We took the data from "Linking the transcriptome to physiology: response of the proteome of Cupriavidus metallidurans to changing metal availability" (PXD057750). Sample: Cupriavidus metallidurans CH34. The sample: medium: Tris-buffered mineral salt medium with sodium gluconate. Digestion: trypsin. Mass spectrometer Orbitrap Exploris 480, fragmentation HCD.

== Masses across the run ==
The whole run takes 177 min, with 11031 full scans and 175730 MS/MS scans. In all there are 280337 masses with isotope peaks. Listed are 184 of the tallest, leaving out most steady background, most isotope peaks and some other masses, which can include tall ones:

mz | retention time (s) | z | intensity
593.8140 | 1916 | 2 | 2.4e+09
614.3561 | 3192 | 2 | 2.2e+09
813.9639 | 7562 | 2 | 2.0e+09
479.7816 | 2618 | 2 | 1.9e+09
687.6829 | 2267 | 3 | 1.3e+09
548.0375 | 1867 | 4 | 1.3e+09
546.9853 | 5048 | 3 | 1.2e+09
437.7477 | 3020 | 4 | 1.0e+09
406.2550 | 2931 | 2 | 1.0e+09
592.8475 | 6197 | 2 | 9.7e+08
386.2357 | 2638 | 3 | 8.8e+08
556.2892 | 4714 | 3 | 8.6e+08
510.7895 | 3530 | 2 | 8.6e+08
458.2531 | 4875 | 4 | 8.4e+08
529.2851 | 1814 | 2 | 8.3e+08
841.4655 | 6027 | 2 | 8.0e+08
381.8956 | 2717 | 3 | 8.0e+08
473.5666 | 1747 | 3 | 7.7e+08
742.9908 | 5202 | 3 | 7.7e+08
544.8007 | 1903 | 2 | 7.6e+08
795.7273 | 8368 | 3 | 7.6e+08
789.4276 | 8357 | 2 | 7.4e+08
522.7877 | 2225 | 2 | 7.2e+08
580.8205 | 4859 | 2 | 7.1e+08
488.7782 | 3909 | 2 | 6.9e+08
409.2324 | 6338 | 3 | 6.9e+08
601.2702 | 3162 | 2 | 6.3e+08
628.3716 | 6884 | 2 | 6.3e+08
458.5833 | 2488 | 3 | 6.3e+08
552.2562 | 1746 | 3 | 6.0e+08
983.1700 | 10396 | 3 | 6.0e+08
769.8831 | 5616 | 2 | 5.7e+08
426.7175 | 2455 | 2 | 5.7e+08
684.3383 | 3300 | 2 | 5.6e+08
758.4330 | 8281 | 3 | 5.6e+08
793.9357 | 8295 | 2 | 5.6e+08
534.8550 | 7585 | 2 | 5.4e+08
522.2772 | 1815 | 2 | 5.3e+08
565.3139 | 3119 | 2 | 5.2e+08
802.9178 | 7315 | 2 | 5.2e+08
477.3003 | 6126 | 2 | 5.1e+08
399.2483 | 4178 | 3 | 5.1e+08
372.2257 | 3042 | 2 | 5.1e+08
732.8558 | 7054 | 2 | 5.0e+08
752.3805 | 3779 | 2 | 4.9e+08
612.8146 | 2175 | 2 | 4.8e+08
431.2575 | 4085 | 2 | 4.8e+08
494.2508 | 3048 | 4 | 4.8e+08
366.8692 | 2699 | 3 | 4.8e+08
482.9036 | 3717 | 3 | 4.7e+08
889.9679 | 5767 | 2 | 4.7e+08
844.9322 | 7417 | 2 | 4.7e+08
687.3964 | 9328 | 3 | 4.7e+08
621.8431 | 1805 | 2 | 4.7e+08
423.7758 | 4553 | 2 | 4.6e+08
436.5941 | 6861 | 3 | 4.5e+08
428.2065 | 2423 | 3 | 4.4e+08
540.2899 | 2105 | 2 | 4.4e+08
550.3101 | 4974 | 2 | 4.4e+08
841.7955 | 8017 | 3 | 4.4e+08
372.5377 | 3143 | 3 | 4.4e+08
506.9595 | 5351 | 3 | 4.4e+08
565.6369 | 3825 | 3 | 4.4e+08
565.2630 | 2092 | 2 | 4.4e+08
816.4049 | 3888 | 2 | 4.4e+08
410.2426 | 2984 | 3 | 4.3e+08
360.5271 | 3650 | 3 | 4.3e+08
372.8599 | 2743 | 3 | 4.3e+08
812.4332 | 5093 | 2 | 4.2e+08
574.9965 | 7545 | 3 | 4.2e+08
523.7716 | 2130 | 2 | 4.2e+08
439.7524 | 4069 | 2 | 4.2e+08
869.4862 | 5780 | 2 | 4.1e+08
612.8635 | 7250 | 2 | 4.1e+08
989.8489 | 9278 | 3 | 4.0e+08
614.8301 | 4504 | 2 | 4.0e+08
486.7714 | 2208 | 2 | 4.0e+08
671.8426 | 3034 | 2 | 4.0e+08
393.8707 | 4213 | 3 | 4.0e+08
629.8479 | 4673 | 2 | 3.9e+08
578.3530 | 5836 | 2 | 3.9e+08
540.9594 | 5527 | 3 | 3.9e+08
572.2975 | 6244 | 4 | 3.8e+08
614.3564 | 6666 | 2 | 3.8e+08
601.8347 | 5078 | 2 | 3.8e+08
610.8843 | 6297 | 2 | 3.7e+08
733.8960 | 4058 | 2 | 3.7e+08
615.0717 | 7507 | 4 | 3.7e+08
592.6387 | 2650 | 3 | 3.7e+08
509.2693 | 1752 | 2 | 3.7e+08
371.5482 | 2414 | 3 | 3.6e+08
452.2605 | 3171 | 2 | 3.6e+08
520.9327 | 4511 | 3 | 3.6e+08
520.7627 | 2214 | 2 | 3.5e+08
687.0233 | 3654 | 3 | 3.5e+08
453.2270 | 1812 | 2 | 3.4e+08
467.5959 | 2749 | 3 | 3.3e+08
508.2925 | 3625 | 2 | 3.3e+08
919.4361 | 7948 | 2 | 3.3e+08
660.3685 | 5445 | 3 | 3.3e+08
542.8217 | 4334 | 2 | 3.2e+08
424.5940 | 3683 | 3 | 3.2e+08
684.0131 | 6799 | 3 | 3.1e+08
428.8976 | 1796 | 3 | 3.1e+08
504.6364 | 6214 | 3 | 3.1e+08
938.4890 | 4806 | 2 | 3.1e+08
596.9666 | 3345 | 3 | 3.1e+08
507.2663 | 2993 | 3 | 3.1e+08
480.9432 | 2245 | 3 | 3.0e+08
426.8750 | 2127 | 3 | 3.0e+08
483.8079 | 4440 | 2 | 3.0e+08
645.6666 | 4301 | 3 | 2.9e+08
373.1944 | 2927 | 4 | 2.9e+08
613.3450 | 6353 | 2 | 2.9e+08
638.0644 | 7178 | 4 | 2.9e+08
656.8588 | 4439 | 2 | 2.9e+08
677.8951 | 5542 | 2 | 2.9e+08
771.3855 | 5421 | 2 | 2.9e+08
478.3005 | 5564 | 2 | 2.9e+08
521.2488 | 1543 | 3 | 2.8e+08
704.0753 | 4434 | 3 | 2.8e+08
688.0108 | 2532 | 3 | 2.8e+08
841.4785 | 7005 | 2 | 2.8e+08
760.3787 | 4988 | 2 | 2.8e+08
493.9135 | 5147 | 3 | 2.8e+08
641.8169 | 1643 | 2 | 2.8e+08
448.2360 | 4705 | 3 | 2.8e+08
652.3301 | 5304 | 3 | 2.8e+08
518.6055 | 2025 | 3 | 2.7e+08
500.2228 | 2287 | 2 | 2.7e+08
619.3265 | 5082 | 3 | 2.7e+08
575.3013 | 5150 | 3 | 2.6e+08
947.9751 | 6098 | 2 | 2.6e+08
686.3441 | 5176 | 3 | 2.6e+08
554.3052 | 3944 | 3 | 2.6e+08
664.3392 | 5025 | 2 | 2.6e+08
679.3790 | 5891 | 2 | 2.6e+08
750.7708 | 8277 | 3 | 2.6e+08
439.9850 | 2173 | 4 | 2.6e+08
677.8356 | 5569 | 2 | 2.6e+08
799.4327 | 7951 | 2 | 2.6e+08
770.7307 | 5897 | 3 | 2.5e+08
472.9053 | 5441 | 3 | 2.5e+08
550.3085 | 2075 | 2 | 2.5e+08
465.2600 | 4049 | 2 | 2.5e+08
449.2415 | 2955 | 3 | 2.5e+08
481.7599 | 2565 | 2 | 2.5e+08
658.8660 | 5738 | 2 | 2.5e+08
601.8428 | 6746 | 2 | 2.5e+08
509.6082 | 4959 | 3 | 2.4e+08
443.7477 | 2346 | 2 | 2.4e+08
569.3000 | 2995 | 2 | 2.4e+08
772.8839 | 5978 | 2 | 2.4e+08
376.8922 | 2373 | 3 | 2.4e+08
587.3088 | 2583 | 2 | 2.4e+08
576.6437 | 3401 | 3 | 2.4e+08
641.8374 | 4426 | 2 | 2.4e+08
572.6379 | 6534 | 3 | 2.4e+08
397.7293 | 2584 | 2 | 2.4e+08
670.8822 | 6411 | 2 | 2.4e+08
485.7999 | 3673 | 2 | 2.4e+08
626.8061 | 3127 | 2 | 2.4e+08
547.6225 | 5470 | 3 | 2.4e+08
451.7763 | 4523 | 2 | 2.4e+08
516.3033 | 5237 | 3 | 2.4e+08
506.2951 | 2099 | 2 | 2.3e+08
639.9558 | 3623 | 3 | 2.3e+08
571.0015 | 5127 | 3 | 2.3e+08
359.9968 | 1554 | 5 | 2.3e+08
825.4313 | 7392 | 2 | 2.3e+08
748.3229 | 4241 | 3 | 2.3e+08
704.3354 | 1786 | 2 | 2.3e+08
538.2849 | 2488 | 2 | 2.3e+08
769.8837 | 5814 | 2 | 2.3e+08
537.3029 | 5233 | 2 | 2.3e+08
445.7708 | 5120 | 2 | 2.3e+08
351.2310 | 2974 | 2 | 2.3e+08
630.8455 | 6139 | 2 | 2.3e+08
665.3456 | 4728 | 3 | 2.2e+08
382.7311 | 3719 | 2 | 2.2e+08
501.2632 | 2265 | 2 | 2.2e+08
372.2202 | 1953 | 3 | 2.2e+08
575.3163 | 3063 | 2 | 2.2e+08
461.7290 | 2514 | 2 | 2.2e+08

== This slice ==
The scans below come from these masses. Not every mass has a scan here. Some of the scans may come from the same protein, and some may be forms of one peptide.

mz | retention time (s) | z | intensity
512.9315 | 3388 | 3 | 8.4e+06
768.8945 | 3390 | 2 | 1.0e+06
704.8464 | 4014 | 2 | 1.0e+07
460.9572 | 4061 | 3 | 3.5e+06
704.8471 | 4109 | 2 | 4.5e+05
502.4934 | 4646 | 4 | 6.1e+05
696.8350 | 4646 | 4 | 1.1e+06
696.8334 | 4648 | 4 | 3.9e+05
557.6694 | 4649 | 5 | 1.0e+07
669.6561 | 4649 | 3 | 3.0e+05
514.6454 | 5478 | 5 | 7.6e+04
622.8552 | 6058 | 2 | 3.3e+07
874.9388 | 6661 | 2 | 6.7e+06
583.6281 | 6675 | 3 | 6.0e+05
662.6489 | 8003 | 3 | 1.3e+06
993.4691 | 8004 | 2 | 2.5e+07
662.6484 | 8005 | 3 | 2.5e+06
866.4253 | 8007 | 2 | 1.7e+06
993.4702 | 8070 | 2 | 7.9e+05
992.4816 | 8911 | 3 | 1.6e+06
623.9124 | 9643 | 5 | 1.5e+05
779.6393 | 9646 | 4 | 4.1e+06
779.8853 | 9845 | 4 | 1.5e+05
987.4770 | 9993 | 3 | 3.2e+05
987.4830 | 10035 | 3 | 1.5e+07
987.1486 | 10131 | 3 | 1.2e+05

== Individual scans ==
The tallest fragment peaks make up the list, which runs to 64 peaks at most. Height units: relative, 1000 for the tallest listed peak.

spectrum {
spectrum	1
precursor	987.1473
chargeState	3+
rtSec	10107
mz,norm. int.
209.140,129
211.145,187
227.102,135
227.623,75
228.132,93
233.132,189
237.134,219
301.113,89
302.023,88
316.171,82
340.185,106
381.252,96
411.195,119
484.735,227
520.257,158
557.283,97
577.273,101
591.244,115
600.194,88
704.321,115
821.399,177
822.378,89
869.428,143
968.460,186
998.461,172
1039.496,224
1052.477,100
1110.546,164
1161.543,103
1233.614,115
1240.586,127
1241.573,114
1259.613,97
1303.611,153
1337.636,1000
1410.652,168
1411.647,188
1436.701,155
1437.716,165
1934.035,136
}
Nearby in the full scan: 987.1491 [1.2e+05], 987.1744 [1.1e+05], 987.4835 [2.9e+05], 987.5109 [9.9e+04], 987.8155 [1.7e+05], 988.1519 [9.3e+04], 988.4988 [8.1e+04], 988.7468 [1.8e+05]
Interpretation: HVPENPFFAANADIVPELETYMDALR
Assignment confidence: probable, 90%
From: Chorismate synthase (aroC, Q1LPA2)
Identified fragments: y7 (869.428), y8 (998.461), y10 (1240.586), y11 (1337.636), y12 (1436.701), b2 (237.134), b5 (577.273), b7 (821.399), b7^2 (411.195), b8 (968.460), b8^2 (484.735), b9 (1039.496), b9^2 (520.257), b10 (1110.546), b13 (1410.652), b3-18 (316.171), a2 (209.140), internal-PE (227.102), internal-NAD (301.113), internal-PEL (340.185), b13+i (1411.647), y12+i (1437.716)

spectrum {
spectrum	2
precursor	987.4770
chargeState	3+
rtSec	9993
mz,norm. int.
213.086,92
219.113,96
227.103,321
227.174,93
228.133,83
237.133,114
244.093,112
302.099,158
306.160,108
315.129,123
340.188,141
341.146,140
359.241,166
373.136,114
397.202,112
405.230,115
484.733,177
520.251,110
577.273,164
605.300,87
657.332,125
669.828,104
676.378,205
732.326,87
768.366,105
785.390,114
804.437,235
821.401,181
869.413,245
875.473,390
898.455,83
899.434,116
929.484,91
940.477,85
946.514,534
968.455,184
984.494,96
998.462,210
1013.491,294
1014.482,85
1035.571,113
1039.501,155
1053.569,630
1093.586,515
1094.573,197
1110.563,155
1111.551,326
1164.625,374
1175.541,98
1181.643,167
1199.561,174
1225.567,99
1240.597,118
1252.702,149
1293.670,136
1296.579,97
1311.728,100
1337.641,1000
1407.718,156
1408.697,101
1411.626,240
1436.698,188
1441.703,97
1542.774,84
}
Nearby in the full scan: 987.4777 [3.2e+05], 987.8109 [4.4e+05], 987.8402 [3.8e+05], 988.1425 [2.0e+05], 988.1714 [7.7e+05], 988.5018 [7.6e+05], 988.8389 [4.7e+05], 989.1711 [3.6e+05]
Relative to scan 1, this peptide measures about 0.99 Da heavier. Recurring here: that scan's b8^2, b9, b9^2, y7, y8, y10, y11 and y12. Shifted by that mass: that scan's b13 to 1411.626.
Interpretation: HVPENPFFAAN(+0.98)ADIVPELETYMDALR
Assignment confidence: confident, 98%
From: Chorismate synthase (aroC, Q1LPA2)
Identified fragments: y3 (359.241), y5 (605.300), y6 (768.366), y7 (869.413), y8 (998.462), y9 (1111.551), y10 (1240.597), y11 (1337.641), y12 (1436.698), b2 (237.133), b5 (577.273), b7 (821.401), b8 (968.455), b8^2 (484.733), b9 (1039.501), b9^2 (520.251), b11 (1225.567), b12 (1296.579), b13 (1411.626), internal-N(+0.98)AD (302.099), internal-PEL (340.188), internal-PEN (341.146), internal-AN(+0.98)AD (373.136)

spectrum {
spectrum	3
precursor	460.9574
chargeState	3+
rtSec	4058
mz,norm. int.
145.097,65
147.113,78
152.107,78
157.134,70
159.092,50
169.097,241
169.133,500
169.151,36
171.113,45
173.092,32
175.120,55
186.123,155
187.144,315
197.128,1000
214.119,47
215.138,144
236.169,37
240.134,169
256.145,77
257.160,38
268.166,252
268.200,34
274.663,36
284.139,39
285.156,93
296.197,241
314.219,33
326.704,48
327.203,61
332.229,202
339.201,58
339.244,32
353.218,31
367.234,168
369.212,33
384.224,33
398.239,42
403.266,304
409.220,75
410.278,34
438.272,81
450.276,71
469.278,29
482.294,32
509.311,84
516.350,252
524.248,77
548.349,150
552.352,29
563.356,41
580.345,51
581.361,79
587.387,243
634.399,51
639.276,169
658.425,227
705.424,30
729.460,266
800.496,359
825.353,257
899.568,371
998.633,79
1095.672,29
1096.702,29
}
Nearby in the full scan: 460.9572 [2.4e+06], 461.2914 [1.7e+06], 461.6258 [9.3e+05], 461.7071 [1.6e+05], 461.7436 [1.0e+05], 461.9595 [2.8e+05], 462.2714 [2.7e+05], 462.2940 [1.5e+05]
Interpretation: LTAPVVAAAAIAK(+57.02)K
Assignment confidence: probable, 85%
From: Chorismate synthase (aroC, Q1LPA2)
Identified fragments: y1 (147.113), y2 (332.229), y3 (403.266), y4 (516.350), y5 (587.387), y6 (658.425), y7 (729.460), y8 (800.496), y9 (899.568), y10 (998.633), y11^2 (548.349), b2 (215.138), b5 (482.294), b6 (581.361), y2-18 (314.219), b2-18 (197.128), b3-18 (268.166), b6-18 (563.356), b8-18 (705.424), a2 (187.144), internal-TA-28 (145.097), internal-AP (169.097), internal-VA (171.113), internal-TA (173.092), internal-AAA (214.119), internal-AK(+57.02) (257.160), internal-AAAA (285.156), internal-PVV (296.197), internal-AAAI (327.203), internal-APVV (367.234), internal-TAPV (369.212), internal-PVVAA (438.272), internal-PVVAAA (509.311)

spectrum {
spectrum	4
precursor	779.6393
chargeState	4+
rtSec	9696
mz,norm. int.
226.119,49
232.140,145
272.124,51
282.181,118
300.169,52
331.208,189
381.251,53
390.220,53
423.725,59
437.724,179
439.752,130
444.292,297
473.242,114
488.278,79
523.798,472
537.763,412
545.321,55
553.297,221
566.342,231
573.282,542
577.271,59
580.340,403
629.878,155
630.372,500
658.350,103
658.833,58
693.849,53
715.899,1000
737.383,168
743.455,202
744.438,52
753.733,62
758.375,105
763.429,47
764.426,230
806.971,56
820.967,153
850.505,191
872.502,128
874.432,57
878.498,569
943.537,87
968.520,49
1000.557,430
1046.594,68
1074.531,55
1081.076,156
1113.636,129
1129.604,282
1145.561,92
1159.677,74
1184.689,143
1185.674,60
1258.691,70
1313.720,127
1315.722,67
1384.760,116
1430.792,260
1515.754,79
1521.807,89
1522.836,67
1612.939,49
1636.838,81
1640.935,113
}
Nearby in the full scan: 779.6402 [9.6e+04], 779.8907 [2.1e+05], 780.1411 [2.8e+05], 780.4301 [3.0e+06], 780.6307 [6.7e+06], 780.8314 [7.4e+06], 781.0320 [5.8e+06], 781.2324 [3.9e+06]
Interpretation: HVPENPFFAANADIVPELETYMDALRR
Assignment confidence: possible, 60%
From: Chorismate synthase (aroC, Q1LPA2), if the peptide is right
Identified fragments: y5 (630.372), y19^2 (1074.531), b5 (577.271)
Looks chimeric with: AGIFRPHVPAIVGDPLPPQSVIDHAEAIGAELWLVGR [z=5] - y2 (232.140), y3 (331.208), y4 (444.292), b5 (545.321), y6 (743.455), y7 (872.502), b8 (878.498), y8 (943.537), y9 (1000.557), b10 (1046.594), y10 (1113.636), b11 (1159.677), y12 (1313.720), y13 (1384.760), b14 (1430.792), y15 (1636.838), b16 (1640.935)

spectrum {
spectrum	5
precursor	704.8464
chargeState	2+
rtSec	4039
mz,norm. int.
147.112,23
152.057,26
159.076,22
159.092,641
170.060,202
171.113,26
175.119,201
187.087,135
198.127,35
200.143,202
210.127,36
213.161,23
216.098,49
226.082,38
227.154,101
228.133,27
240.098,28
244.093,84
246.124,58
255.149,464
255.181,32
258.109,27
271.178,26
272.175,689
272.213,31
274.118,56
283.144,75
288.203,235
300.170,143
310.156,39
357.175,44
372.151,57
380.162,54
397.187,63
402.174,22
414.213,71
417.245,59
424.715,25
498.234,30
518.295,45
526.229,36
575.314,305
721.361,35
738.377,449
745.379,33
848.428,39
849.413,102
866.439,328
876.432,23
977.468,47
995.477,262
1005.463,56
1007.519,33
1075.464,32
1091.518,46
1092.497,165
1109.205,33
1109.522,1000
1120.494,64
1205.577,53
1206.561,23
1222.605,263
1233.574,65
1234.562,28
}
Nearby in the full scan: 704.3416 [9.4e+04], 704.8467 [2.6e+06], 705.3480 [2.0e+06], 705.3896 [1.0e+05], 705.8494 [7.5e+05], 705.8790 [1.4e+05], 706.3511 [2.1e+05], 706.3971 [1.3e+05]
Interpretation: WLNEQYGTEIR
Assignment confidence: confident, 99%
From: Chorismate synthase (aroC, Q1LPA2)
Identified fragments: y1 (175.119), y2 (288.203), y3 (417.245), y4 (518.295), y5 (575.314), y6 (738.377), y7 (866.439), y8 (995.477), y9 (1109.522), y10 (1222.605), b2 (300.170), b3 (414.213), b10 (1234.562), y2-17 (271.178), y7-18 (848.428), y7-17 (849.413), y7-18^2 (424.715), y8-18 (977.468), y9-18 (1091.518), y9-17 (1092.497), y10-17 (1205.577), b3-17 (397.187), b4-17 (526.229), a2 (272.175), internal-GT (159.076), internal-NE-28 (216.098), internal-NE-18 (226.082), internal-LN (228.133), internal-EQ-18 (240.098), internal-NE (244.093), internal-EQ (258.109), internal-LNE (357.175), internal-NEQ (372.151), imm W (159.092)

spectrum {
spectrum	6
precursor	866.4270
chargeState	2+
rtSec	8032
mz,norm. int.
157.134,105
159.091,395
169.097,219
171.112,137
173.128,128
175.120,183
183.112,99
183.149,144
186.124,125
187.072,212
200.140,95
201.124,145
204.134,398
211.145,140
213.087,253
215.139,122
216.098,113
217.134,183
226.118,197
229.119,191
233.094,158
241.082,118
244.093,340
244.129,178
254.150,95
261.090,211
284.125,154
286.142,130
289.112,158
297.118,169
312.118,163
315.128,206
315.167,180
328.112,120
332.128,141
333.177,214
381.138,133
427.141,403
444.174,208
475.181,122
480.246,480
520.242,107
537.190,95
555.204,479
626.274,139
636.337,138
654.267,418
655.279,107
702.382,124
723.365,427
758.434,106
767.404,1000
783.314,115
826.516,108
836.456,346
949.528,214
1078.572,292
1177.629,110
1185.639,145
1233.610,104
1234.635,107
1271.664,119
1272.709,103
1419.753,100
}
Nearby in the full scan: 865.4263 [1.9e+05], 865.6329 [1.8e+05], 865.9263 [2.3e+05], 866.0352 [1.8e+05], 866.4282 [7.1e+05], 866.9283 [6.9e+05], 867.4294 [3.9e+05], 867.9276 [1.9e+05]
Interpretation: (-17.03)-QEADQVEILSGVFEGK
Assignment confidence: confident, 99%
From: Chorismate synthase (aroC, Q1LPA2)
Identified fragments: y2 (204.134), y3 (333.177), y4 (480.246), y6 (636.337), y7 (723.365), y8 (836.456), y9 (949.528), y10 (1078.572), y11 (1177.629), b2 (241.082), b3 (312.118), b4 (427.141), b5 (555.204), b6 (654.267), b7 (783.314), y2-18 (186.124), y3-18 (315.167), b5-18 (537.190), a2 (213.087), a3 (284.125), a6 (626.274), internal-SGV-18 (226.118), internal-SGV (244.129), internal-ADQ (315.128), internal-EADQ (444.174)

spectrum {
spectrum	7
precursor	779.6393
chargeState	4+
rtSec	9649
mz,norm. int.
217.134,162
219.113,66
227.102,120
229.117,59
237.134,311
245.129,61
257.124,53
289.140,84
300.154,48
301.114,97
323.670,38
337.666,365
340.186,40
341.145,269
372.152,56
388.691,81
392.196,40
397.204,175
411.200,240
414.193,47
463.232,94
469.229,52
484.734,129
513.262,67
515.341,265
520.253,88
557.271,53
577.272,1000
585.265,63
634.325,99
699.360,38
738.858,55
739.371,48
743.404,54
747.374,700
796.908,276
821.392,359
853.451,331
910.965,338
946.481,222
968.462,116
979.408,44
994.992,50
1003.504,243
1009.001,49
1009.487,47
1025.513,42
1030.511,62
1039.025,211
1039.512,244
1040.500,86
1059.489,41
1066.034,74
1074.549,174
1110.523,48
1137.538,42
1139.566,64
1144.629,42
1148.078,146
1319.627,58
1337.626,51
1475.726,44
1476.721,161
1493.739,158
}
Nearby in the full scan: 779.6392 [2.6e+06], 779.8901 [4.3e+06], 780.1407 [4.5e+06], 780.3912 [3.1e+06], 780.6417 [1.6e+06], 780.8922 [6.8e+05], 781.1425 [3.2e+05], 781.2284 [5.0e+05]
Relative to scan 1, this peptide measures about 156.11 Da heavier. Shared peaks include scan 1's b2, b5, b7, b7^2, b8, b8^2 and b9^2. Moved by the same mass: that scan's y7 to 1025.513 (y8 here), y11 to 1493.739 (y12 here).
Interpretation: HVPENPFFAANADIVPELETYMDALRR
Assignment confidence: confident, 99%
From: Chorismate synthase (aroC, Q1LPA2)
Identified fragments: y4 (515.341), y8 (1025.513), y8^2 (513.262), y10^2 (634.325), y12 (1493.739), y12^2 (747.374), y13^2 (796.908), y14^2 (853.451), y15^2 (910.965), y16^2 (946.481), y17^2 (1003.504), y18^2 (1039.025), y19^2 (1074.549), y20^2 (1148.078), b2 (237.134), b4 (463.232), b5 (577.272), b5^2 (289.140), b6^2 (337.666), b7 (821.392), b7^2 (411.200), b8 (968.462), b8^2 (484.734), b9^2 (520.253), y6-18 (743.404), y9-17 (1137.538), y12-18 (1475.726), y12-17 (1476.721), y12-17^2 (738.858), y17-17^2 (994.992), y18-17^2 (1030.511), y19-17^2 (1066.034), y20-17^2 (1139.566), internal-PF-28 (217.134), internal-FA (219.113), internal-PE (227.102), internal-DI (229.117), internal-PF (245.129), internal-AAN (257.124), internal-ADI (300.154), internal-NAD (301.114), internal-PEL (340.186), internal-PEN (341.145), internal-ANAD (372.152), internal-PFF (392.196), internal-PELE (469.229), internal-PENPF (585.265)

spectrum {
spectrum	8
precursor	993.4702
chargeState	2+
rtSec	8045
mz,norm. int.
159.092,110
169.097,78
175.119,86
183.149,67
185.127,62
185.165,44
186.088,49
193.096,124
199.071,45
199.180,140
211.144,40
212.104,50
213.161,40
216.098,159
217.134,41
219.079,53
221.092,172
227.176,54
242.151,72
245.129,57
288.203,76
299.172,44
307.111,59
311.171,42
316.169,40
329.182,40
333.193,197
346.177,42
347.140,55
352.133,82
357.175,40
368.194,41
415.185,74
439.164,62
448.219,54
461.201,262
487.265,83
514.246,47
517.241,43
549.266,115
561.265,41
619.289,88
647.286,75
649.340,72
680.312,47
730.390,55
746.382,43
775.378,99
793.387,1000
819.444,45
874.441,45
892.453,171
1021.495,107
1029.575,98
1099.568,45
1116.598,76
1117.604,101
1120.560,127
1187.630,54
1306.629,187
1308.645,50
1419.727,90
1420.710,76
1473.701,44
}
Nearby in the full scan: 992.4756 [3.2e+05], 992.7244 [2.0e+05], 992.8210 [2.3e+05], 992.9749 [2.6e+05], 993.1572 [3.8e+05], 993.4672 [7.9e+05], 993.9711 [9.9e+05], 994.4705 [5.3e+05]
Interpretation: GYMSQLGEVEVPFTDWK
Assignment confidence: confident, 99%
From: Chorismate synthase (aroC, Q1LPA2)
Identified fragments: y2 (333.193), y3 (448.219), y4 (549.266), y6 (793.387), y7 (892.453), y8 (1021.495), y9 (1120.560), y11 (1306.629), y12 (1419.727), b2 (221.092), b3 (352.133), b4 (439.164), b6 (680.312), y2-17 (316.169), y6-18 (775.378), y7-18 (874.441), a2 (193.096), internal-SQ (216.098), internal-PF-28 (217.134), internal-MS (219.079), internal-QL (242.151), internal-PF (245.129), internal-QLG (299.172), internal-SQL-18 (311.171), internal-SQL (329.182), internal-PFT (346.177), internal-MSQ (347.140), internal-GEVE (415.185), internal-PFTD (461.201), internal-PFTDW (647.286), imm W (159.092)

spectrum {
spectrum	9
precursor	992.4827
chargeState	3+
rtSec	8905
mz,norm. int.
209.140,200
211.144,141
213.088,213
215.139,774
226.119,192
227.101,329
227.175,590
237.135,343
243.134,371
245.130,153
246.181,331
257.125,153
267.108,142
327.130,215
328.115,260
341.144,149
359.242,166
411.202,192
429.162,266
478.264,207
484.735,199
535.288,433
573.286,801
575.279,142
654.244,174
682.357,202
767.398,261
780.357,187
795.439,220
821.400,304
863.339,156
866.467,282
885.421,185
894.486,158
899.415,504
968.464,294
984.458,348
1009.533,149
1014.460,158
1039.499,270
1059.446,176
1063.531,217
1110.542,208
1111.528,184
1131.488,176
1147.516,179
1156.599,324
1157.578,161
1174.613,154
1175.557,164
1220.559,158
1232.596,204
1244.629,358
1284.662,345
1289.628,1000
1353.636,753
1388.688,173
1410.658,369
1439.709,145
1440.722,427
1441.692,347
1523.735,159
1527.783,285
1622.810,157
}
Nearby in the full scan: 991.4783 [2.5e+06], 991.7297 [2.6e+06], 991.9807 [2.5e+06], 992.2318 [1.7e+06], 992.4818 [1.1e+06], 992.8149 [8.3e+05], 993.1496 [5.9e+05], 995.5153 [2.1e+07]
Relative to scan 1, this peptide measures about 16.01 Da heavier. Recurring here: that scan's b2, b7, b7^2, b8, b8^2, b9, b10 and b13. Moved by the same mass: scan 1's y7 to 885.421, y8 to 1014.460, y11 to 1353.636.
Interpretation: HVPENPFFAANADIVPELETYM(+15.99)DALR
Assignment confidence: probable, 90%
From: Chorismate synthase (aroC, Q1LPA2)
Identified fragments: y3 (359.242), y7 (885.421), y8 (1014.460), y11 (1353.636), b2 (237.135), b7 (821.400), b7^2 (411.202), b8 (968.464), b8^2 (484.735), b9 (1039.499), b10 (1110.542), b13 (1410.658), b14 (1523.735), b15 (1622.810), a2 (209.140), internal-AAN (257.125), internal-PEN (341.144)

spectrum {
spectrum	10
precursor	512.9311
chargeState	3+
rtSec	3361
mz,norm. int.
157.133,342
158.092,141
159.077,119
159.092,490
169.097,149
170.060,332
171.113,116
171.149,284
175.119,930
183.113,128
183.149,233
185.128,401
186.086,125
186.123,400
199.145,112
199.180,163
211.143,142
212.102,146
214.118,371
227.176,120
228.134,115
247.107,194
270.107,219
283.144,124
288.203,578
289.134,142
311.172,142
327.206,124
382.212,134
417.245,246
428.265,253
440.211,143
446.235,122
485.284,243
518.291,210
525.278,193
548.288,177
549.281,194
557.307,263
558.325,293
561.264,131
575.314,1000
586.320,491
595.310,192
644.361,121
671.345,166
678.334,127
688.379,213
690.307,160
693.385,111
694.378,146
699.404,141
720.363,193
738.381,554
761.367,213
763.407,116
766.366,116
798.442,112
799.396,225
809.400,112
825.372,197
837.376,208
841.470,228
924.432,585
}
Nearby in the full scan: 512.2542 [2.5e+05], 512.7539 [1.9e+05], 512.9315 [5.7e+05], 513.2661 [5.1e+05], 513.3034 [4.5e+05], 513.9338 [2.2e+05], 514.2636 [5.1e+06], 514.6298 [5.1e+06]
Compared with scan 5, this peptide measures about 128.09 Da heavier. Shared peaks include scan 5's y1, y2, y3, y4, y5 and y6. Moved by the same mass: that scan's b2 to 428.265 (b3 here).
Interpretation: KWLNEQYGTEIR
Assignment confidence: confident, 99%
From: Chorismate synthase (aroC, Q1LPA2)
Identified fragments: y1 (175.119), y2 (288.203), y3 (417.245), y4 (518.291), y5 (575.314), y6 (738.381), b2^2 (158.092), b3 (428.265), b5 (671.345), y5-18 (557.307), y6-18 (720.363), b4-17 (525.278), imm W (159.092)

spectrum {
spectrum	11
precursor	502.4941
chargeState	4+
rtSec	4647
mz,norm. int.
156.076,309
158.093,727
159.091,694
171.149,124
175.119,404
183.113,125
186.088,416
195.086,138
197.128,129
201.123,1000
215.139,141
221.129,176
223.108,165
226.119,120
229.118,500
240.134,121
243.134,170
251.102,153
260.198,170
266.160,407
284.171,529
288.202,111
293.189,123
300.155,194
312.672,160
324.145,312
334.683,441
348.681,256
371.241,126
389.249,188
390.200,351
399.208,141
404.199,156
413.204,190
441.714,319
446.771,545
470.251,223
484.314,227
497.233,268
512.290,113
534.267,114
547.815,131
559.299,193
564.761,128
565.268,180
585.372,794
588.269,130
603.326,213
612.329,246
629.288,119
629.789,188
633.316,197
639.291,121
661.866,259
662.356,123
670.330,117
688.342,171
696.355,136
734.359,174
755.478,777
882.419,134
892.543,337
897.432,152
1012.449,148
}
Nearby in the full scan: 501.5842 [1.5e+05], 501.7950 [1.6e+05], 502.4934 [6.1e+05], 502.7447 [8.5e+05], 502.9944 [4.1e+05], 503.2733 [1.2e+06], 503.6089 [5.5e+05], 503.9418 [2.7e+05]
Interpretation: VETFRPGHADYTYWHK
Assignment confidence: confident, 99%
From: Chorismate synthase (aroC, Q1LPA2)
Identified fragments: y2 (284.171), y3 (470.251), y4 (633.316), y5 (734.359), y6 (897.432), y7 (1012.449), y10^2 (639.291), b2 (229.118), y2-18 (266.160), a2 (201.123), internal-ETFR (534.267), imm W (159.091)

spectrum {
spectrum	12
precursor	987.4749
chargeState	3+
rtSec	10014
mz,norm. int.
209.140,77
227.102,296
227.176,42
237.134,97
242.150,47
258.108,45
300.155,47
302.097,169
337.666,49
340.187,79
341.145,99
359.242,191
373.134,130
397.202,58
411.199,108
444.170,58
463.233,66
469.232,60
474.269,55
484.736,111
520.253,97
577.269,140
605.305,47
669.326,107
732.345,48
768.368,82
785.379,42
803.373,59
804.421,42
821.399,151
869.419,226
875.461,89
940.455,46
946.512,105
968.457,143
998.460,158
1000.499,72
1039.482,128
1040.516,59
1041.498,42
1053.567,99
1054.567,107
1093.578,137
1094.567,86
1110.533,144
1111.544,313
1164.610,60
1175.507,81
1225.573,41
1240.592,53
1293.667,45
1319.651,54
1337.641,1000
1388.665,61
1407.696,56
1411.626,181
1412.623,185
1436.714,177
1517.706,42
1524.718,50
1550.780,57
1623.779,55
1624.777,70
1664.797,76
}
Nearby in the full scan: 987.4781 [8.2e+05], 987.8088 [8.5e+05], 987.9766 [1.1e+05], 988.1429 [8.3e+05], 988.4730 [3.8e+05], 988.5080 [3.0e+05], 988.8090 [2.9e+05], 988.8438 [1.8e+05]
The same precursor as scan 2 and at about the same time. The peaks in common include that scan's y5, y6, y7, y8, y9, y10, y11 and y12.
Interpretation: HVPENPFFAAN(+0.98)ADIVPELETYMDALR
Assignment confidence: confident, 98%
From: Chorismate synthase (aroC, Q1LPA2)
Identified fragments: y3 (359.242), y4 (474.269), y5 (605.305), y6 (768.368), y7 (869.419), y8 (998.460), y9 (1111.544), y10 (1240.592), y11 (1337.641), y11^2 (669.326), y12 (1436.714), y14 (1664.797), b2 (237.134), b4 (463.233), b5 (577.269), b6^2 (337.666), b7 (821.399), b7^2 (411.199), b8 (968.457), b8^2 (484.736), b9 (1039.482), b9^2 (520.253), b10 (1110.533), b11 (1225.573), b13 (1411.626), b14 (1524.718), b15 (1623.779), y11-18 (1319.651), b7-18 (803.373), a2 (209.140), internal-PE (227.102), internal-AAN(+0.98) (258.108), internal-ADI (300.155), internal-N(+0.98)AD (302.097), internal-PEL (340.187), internal-PEN (341.145), internal-AN(+0.98)AD (373.134), internal-PELE (469.232), b13+i (1412.623), b15+i (1624.777)

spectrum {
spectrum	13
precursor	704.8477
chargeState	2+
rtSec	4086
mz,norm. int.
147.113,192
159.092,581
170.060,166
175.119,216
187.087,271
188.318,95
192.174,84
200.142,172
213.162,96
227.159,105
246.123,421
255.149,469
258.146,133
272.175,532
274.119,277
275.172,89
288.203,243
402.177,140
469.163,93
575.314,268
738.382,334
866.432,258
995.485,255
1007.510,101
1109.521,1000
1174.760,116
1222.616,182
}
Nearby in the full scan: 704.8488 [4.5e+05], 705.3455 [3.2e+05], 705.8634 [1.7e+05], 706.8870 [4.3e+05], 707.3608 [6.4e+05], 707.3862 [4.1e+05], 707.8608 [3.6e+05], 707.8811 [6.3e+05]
The same precursor as scan 5. The peaks in common include scan 5's y1, y2, y5, y6, y7, y8, y9 and y10.
Interpretation: WLNEQYGTEIR
Assignment confidence: confident, 99%
From: Chorismate synthase (aroC, Q1LPA2)
Identified fragments: y1 (175.119), y2 (288.203), y5 (575.314), y6 (738.382), y7 (866.432), y8 (995.485), y9 (1109.521), y10 (1222.616), a2 (272.175), imm W (159.092)

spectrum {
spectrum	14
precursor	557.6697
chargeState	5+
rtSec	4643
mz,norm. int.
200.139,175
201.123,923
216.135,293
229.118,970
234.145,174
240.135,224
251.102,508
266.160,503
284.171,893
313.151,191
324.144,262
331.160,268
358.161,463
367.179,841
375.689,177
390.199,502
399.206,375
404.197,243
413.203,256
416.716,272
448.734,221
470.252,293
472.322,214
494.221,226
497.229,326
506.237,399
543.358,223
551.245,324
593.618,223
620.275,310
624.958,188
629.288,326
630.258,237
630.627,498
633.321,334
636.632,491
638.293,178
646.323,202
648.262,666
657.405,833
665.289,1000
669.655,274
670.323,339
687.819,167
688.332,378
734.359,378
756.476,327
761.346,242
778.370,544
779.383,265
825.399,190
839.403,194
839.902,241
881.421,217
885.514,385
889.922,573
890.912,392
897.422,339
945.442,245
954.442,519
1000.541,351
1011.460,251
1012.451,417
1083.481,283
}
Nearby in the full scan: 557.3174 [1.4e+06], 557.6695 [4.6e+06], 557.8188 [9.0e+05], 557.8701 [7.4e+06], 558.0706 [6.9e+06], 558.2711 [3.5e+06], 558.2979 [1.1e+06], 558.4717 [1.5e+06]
Against scan 11, the neutral mass is about 777.36 Da heavier. The peaks in common include that scan's y2, y3, y4, y5, y6 and y7.
Interpretation: SKDYGNIVETFRPGHADYTYWHK
Assignment confidence: confident, 99%
From: Chorismate synthase (aroC, Q1LPA2)
Identified fragments: y2 (284.171), y3 (470.252), y4 (633.321), y5 (734.359), y6 (897.422), y7 (1012.451), y8 (1083.481), y11^2 (687.819), y13^2 (839.403), y14^2 (889.922), y14^3 (593.618), y15^2 (954.442), y15^3 (636.632), y16^3 (669.655), b2 (216.135), b3 (331.160), b4 (494.221), b5 (551.245), b6 (665.289), b7 (778.370), y2-18 (266.160), y14-17^2 (881.421), y15-18^2 (945.442), b3-18 (313.151), b6-17 (648.262), b6-18^2 (324.144), b7-17 (761.346), y13^2+i (839.902)
Looks chimeric with: LDEVNALLAR [z=2] - b2 (229.118), b3 (358.161), y4 (472.322), y5 (543.358), y6 (657.405), y7 (756.476), y8 (885.514), y9 (1000.541)

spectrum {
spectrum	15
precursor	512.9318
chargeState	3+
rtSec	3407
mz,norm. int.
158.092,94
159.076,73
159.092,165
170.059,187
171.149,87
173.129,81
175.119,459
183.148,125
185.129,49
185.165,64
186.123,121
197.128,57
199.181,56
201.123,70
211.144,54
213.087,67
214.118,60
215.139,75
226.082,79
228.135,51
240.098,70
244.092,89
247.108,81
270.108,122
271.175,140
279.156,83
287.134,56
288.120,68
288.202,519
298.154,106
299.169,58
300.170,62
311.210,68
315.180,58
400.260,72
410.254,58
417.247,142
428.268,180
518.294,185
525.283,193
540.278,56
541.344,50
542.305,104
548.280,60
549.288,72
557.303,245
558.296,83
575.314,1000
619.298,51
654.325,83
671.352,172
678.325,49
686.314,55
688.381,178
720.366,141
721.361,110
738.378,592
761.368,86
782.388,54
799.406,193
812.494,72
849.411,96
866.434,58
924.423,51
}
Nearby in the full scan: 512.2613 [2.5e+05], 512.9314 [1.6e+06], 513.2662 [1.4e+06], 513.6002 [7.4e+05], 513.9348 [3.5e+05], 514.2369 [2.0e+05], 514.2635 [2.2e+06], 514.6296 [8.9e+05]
The same precursor as scan 10. Shared peaks include that scan's b3, b5, y1, y2, y3, y4, y5 and y6.
Interpretation: KWLNEQYGTEIR
Assignment confidence: confident, 99%
From: Chorismate synthase (aroC, Q1LPA2)
Identified fragments: y1 (175.119), y2 (288.202), y3 (417.247), y4 (518.294), y5 (575.314), y6 (738.378), y7 (866.434), b2 (315.180), b2^2 (158.092), b3 (428.268), b4 (542.305), b5 (671.352), b6 (799.406), y2-17 (271.175), y5-18 (557.303), y5-17 (558.296), y5-18^2 (279.156), y6-18 (720.366), y6-17 (721.361), y7-17 (849.411), b2-17 (298.154), b3-18 (410.254), b4-17 (525.283), b5-17 (654.325), b6-17 (782.388), internal-GT (159.076), internal-NE-18 (226.082), internal-LN (228.135), internal-NE (244.092), internal-GTE-18 (270.108), internal-GTE (288.120), internal-WL (300.170), imm W (159.092)

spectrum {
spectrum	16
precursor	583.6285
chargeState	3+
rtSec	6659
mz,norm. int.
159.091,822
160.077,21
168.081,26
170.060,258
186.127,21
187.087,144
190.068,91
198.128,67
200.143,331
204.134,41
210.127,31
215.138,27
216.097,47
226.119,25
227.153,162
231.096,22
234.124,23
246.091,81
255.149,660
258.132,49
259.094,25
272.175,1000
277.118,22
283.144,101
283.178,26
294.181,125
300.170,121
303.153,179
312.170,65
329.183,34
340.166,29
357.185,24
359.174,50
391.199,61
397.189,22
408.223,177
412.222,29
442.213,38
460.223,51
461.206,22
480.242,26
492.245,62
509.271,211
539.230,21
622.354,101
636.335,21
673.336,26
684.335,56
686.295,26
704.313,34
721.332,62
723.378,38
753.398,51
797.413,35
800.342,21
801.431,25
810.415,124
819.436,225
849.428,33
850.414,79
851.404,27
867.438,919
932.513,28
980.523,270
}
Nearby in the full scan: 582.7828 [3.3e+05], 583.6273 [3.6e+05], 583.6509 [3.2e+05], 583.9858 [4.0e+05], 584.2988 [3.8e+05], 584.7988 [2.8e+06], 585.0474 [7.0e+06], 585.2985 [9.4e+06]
Against scan 6, this peptide measures about 17.02 Da heavier. Recurring here: scan 6's y2, y4 and y6. Moved by the same mass: scan 6's b7 to 800.342.
Interpretation: QEADQVEILSGVFEGK
Assignment confidence: probable, 90%
From: Chorismate synthase (aroC, Q1LPA2)
Identified fragments: y2 (204.134), y4 (480.242), y6 (636.335), b7 (800.342), y9-17 (932.513)
Looks chimeric with: WLGGMLTNFK [z=2] - y2 (294.181), b2 (300.170), y3 (408.223), y4 (509.271), y5 (622.354), y6 (753.398), y7 (810.415), y8 (867.438), y9 (980.523)

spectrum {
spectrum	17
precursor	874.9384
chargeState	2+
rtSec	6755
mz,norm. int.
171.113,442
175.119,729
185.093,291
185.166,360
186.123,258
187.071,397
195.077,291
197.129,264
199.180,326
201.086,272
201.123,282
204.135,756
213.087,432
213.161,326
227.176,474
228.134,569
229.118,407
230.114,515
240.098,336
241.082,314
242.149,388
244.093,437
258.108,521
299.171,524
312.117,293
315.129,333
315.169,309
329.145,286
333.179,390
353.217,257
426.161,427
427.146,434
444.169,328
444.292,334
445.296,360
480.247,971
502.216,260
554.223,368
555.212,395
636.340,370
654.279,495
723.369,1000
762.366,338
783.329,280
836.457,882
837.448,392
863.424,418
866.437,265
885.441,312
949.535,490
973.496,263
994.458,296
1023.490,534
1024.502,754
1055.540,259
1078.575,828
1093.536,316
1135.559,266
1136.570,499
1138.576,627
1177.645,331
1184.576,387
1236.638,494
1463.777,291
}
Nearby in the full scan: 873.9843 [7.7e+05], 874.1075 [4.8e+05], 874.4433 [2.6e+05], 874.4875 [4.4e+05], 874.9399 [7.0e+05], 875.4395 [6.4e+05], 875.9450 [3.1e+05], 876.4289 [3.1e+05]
Same neutral mass as scan 16, at another charge, but 2 min later. Shared peaks include scan 16's y2, y4 and y6.
Interpretation: QEADQVEILSGVFEGK
Assignment confidence: confident, 99%
From: Chorismate synthase (aroC, Q1LPA2)
Identified fragments: y2 (204.135), y3 (333.179), y4 (480.247), y6 (636.340), y7 (723.369), y8 (836.457), y9 (949.535), y10 (1078.575), y11 (1177.645), b2 (258.108), b3 (329.145), b4 (444.169), y2-18 (186.123), y3-18 (315.169), b2-18 (240.098), b2-17 (241.082), b3-17 (312.117), b4-18 (426.161), b4-17 (427.146), b5-18 (554.223), b5-17 (555.212), b6-17 (654.279), b7-17 (783.329), a2 (230.114), precursor-17^2 (866.437), internal-AD (187.071), internal-IL-28 (199.180), internal-EA (201.086), internal-LS (201.123), internal-IL (227.176), internal-QV (228.134), internal-VE (229.118), internal-DQ (244.093), internal-ADQ (315.129)

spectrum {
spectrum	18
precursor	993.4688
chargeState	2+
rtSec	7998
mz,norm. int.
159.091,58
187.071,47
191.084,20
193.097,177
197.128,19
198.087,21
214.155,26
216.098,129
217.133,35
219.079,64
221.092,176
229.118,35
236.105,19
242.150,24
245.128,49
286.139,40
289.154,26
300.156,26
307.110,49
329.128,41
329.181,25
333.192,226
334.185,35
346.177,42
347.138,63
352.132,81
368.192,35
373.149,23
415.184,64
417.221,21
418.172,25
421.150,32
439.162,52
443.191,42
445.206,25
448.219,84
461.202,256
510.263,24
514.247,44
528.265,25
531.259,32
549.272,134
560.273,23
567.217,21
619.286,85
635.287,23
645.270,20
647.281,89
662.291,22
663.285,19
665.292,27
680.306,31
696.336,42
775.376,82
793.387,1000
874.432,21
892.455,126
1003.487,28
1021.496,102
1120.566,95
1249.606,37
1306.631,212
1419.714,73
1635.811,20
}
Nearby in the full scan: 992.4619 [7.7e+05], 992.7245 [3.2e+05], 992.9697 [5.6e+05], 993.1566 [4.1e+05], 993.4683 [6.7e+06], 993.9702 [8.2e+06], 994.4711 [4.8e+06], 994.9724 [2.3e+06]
Same precursor as scan 8. The peaks in common include scan 8's y3, y4, y6, y7, y8, y9, y11 and y12.
Interpretation: GYMSQLGEVEVPFTDWK
Assignment confidence: confident, 99%
From: Chorismate synthase (aroC, Q1LPA2)
Identified fragments: y2 (333.192), y3 (448.219), y4 (549.272), y5 (696.336), y6 (793.387), y7 (892.455), y8 (1021.496), y9 (1120.566), y10 (1249.606), y11 (1306.631), y12 (1419.714), b2 (221.092), b3 (352.132), b4 (439.162), b5 (567.217), b6 (680.306), y4-18 (531.259), y6-18 (775.376), y8-18 (1003.487), b4-18 (421.150), b6-18 (662.291), b6-17 (663.285), a2 (193.097), internal-GE (187.071), internal-MS-28 (191.084), internal-VP (197.128), internal-SQ-18 (198.087), internal-QL-28 (214.155), internal-SQ (216.098), internal-PF-28 (217.133), internal-MS (219.079), internal-EV (229.118), internal-QL (242.150), internal-PF (245.128), internal-GEV (286.139), internal-LGE (300.156), internal-MSQ-18 (329.128), internal-SQL (329.181), internal-PFT (346.177), internal-MSQ (347.138), internal-GEVE (415.184), internal-PFTD (461.202), internal-PFTDW (647.281), imm W (159.091)

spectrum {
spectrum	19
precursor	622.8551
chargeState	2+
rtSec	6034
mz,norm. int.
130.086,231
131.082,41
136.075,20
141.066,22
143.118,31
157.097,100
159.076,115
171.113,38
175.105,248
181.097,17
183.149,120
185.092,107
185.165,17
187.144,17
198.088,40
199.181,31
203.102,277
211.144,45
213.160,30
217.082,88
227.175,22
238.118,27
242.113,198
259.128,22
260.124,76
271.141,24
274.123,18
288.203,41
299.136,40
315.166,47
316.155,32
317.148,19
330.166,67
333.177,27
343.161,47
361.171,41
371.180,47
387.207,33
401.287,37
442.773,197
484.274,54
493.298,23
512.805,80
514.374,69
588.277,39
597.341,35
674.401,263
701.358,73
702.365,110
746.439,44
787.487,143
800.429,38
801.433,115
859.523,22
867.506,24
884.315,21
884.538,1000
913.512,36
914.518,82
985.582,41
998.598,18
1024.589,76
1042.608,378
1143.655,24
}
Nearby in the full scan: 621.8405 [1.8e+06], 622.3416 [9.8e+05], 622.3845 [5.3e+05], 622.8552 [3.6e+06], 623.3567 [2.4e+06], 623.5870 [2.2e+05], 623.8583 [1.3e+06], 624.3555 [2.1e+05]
Interpretation: TTGTPIC(+57.02)LLIR
Assignment confidence: confident, 99%
From: Chorismate synthase (aroC, Q1LPA2)
Identified fragments: y2 (288.203), y3 (401.287), y4 (514.374), y5 (674.401), y6 (787.487), y7 (884.538), y7^2 (442.773), y8 (985.582), y8^2 (493.298), y9 (1042.608), y10 (1143.655), b2 (203.102), b3 (260.124), b4 (361.171), y7-17 (867.506), y9-18 (1024.589), y9-18^2 (512.805), b2-18 (185.092), b3-18 (242.113), b4-18 (343.161), a4 (333.177), internal-TG-28 (131.082), internal-TG-18 (141.066), internal-TG (159.076), internal-PI-28 (183.149), internal-LL-28 (199.181), internal-PI (211.144), internal-LL (227.175), internal-IC(+57.02) (274.123), internal-IC(+57.02)L (387.207), internal-PIC(+57.02)LL (597.341)

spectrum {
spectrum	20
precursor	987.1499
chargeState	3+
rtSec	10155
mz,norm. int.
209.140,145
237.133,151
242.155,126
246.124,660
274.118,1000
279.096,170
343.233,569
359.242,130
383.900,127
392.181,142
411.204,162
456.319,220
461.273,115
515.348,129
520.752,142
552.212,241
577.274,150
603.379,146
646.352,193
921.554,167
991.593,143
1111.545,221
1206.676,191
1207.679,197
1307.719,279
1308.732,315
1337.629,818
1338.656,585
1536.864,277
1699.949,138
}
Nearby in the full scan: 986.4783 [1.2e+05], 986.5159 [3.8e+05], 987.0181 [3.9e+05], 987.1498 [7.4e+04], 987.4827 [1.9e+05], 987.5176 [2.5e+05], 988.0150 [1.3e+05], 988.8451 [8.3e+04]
The same precursor as scan 1. Shared peaks include that scan's b2, b5, b7^2 and y11.
Interpretation: HVPENPFFAANADIVPELETYMDALR
Assignment confidence: possible, 60%
From: Chorismate synthase (aroC, Q1LPA2), if the peptide is right
Identified fragments: y3 (359.242), y9 (1111.545), y11 (1337.629), b2 (237.133), b5 (577.274), b7^2 (411.204), a2 (209.140)

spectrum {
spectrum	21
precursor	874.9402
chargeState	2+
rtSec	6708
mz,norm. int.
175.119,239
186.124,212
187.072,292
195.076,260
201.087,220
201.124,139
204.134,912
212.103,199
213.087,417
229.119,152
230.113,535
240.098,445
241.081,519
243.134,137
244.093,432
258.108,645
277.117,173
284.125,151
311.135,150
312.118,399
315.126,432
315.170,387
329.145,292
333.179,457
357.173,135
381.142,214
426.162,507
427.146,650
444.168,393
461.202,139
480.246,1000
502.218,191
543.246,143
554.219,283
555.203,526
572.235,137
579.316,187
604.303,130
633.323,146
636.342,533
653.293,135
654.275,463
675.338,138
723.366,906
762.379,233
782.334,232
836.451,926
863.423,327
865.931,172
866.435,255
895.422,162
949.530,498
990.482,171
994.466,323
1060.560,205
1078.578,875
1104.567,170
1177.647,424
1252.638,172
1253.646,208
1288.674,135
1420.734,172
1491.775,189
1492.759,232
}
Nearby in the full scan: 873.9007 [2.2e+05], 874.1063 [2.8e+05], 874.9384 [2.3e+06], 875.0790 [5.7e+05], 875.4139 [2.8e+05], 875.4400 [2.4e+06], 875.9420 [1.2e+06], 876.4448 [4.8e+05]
Same neutral mass as scan 16, at another charge. Shared peaks include scan 16's y2, y4 and y6.
Interpretation: QEADQVEILSGVFEGK
Assignment confidence: confident, 99%
From: Chorismate synthase (aroC, Q1LPA2)
Identified fragments: y2 (204.134), y3 (333.179), y4 (480.246), y5 (579.316), y6 (636.342), y7 (723.366), y8 (836.451), y9 (949.530), y10 (1078.578), y11 (1177.647), y13 (1420.734), y14 (1491.775), b2 (258.108), b3 (329.145), b4 (444.168), b5 (572.235), y2-18 (186.124), y3-18 (315.170), y10-18 (1060.560), y12-17 (1288.674), b2-18 (240.098), b2-17 (241.081), b3-18 (311.135), b3-17 (312.118), b4-18 (426.162), b4-17 (427.146), b5-18 (554.219), b5-17 (555.203), b6-18 (653.293), b6-17 (654.275), b7-18 (782.334), b8-18 (895.422), a2 (230.113), precursor-18^2 (865.931), precursor-17^2 (866.435), internal-AD (187.072), internal-EA (201.087), internal-LS (201.124), internal-VE (229.119), internal-EI (243.134), internal-DQ (244.093), internal-FE (277.117)

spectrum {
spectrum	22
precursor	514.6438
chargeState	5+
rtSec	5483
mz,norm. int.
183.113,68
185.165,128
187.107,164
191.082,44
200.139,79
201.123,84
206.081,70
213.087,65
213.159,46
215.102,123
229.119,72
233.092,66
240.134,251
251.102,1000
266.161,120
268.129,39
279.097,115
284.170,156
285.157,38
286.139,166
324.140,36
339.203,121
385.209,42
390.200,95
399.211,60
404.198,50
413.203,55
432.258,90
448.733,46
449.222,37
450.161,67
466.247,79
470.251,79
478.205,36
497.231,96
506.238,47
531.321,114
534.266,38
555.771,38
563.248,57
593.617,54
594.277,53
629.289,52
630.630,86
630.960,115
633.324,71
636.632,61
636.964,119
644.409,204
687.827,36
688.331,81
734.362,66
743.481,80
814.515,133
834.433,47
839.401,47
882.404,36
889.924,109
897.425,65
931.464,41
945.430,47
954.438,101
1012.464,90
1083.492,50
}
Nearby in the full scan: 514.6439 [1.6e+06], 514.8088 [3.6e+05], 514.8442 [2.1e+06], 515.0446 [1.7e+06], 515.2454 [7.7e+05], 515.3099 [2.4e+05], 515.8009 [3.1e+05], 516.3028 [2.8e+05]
Relative to scan 14, the neutral mass is about 215.13 Da lighter. The peaks in common include that scan's y7, y8, y11^2, y13^2, y14^2, y14^3, y15^2 and y15^3. Moved by the same mass: scan 14's b4 to 279.097 (b2 here), b6 to 450.161 (b4 here), b7 to 563.248 (b5 here).
Interpretation: DYGNIVETFRPGHADYTYWHK
Assignment confidence: confident, 99%
From: Chorismate synthase (aroC, Q1LPA2)
Identified fragments: y2 (284.170), y3 (470.251), y4 (633.324), y5 (734.362), y6 (897.425), y6^2 (449.222), y7 (1012.464), y8 (1083.492), y11^2 (687.827), y13^2 (839.401), y14^2 (889.924), y14^3 (593.617), y15^2 (954.438), y15^3 (636.632), b2 (279.097), b4 (450.161), b5 (563.248), y2-18 (266.161), y15-18^2 (945.430), a2 (251.102), internal-GNI (285.157), internal-PGHAD (478.205), internal-ETFR (534.266), y15^3+i (636.964)
Looks chimeric with: DVAVLVGSLR [z=2] - b2 (215.102), b3 (286.139), b4 (385.209), y4 (432.258), y5 (531.321), y6 (644.409), y7 (743.481), y8 (814.515)

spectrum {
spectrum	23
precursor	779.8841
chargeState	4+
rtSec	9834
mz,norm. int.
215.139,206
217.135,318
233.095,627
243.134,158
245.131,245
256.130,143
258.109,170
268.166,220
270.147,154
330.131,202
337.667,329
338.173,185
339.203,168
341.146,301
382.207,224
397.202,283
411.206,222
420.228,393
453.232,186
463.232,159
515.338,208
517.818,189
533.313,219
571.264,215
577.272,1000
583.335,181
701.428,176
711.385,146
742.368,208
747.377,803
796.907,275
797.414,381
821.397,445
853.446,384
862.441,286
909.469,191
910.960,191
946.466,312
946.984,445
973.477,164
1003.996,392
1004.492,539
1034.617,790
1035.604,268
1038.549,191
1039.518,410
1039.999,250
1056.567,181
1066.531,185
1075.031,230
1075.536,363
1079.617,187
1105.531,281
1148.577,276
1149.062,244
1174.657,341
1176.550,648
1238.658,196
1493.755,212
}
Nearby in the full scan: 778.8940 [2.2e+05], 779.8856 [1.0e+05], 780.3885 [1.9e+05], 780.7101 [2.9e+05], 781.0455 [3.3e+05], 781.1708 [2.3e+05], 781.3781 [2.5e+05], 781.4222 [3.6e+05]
Relative to scan 7, the neutral mass is about 0.98 Da heavier. Shared peaks include scan 7's b7^2, y4, y12, y12^2, y13^2, y14^2, y15^2 and y16^2. Moved by the same mass, divided by the ion's charge: that scan's y17^2 to 1003.996, y19^2 to 1075.031, y20^2 to 1148.577.
Interpretation: HVPENPFFAAN(+0.98)ADIVPELETYMDALRR
Assignment confidence: probable, 95%
From: Chorismate synthase (aroC, Q1LPA2)
Identified fragments: y4 (515.338), y12 (1493.755), y12^2 (747.377), y13^2 (796.907), y14^2 (853.446), y15^2 (910.960), y16^2 (946.466), y17^2 (1003.996), y19^2 (1075.031), y20^2 (1148.577), b4 (463.232), b5 (577.272), b6^2 (337.667), b7 (821.397), b7^2 (411.206), b9 (1039.518), y19-17^2 (1066.531), b18-17^2 (973.477), internal-AAN(+0.98) (258.109), internal-PEN (341.146), y13^2+i (797.414), y17^2+i (1004.492), y19^2+i (1075.536)

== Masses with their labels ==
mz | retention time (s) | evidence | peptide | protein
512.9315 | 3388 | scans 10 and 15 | KWLNEQYGTEIR | aroC
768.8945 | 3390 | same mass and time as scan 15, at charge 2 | KWLNEQYGTEIR | aroC
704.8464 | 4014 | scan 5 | WLNEQYGTEIR | aroC
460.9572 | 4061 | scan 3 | LTAPVVAAAAIAK(+57.02)K | aroC
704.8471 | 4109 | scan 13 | WLNEQYGTEIR | aroC
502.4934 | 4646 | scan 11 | VETFRPGHADYTYWHK | aroC
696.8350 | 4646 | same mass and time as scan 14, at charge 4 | SKDYGNIVETFRPGHADYTYWHK | aroC
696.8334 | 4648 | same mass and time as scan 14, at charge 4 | SKDYGNIVETFRPGHADYTYWHK | aroC
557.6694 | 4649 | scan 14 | SKDYGNIVETFRPGHADYTYWHK | aroC
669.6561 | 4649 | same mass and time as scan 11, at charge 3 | VETFRPGHADYTYWHK | aroC
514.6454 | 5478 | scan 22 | DYGNIVETFRPGHADYTYWHK | aroC
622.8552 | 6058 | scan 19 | TTGTPIC(+57.02)LLIR | aroC
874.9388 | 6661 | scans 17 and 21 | QEADQVEILSGVFEGK | aroC
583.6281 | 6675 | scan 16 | QEADQVEILSGVFEGK | aroC
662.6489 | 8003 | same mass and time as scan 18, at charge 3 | GYMSQLGEVEVPFTDWK | aroC
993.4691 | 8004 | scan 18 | GYMSQLGEVEVPFTDWK | aroC
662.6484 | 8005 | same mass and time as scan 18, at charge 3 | GYMSQLGEVEVPFTDWK | aroC
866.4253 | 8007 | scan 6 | (-17.03)-QEADQVEILSGVFEGK | aroC
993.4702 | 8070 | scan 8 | GYMSQLGEVEVPFTDWK | aroC
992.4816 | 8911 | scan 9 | HVPENPFFAANADIVPELETYM(+15.99)DALR | aroC
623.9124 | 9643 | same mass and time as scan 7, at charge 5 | HVPENPFFAANADIVPELETYMDALRR | aroC
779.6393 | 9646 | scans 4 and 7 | HVPENPFFAANADIVPELETYMDALRR | aroC
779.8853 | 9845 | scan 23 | HVPENPFFAAN(+0.98)ADIVPELETYMDALRR | aroC
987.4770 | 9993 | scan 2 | HVPENPFFAAN(+0.98)ADIVPELETYMDALR | aroC
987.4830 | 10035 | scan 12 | HVPENPFFAAN(+0.98)ADIVPELETYMDALR | aroC
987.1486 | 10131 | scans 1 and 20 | HVPENPFFAANADIVPELETYMDALR | aroC

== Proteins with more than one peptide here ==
- Scans 1, 2, 3, 5, 6, 7, 8, 9, 10, 11, 12, 13, 14, 15, 16, 17, 18, 19, 21, 22 and 23: 11 peptides of Chorismate synthase (aroC, Q1LPA2). These scans cover residues 60-86, 92-114 and 130-198 of its 369 residues. Scans 4 and 20 may belong here too.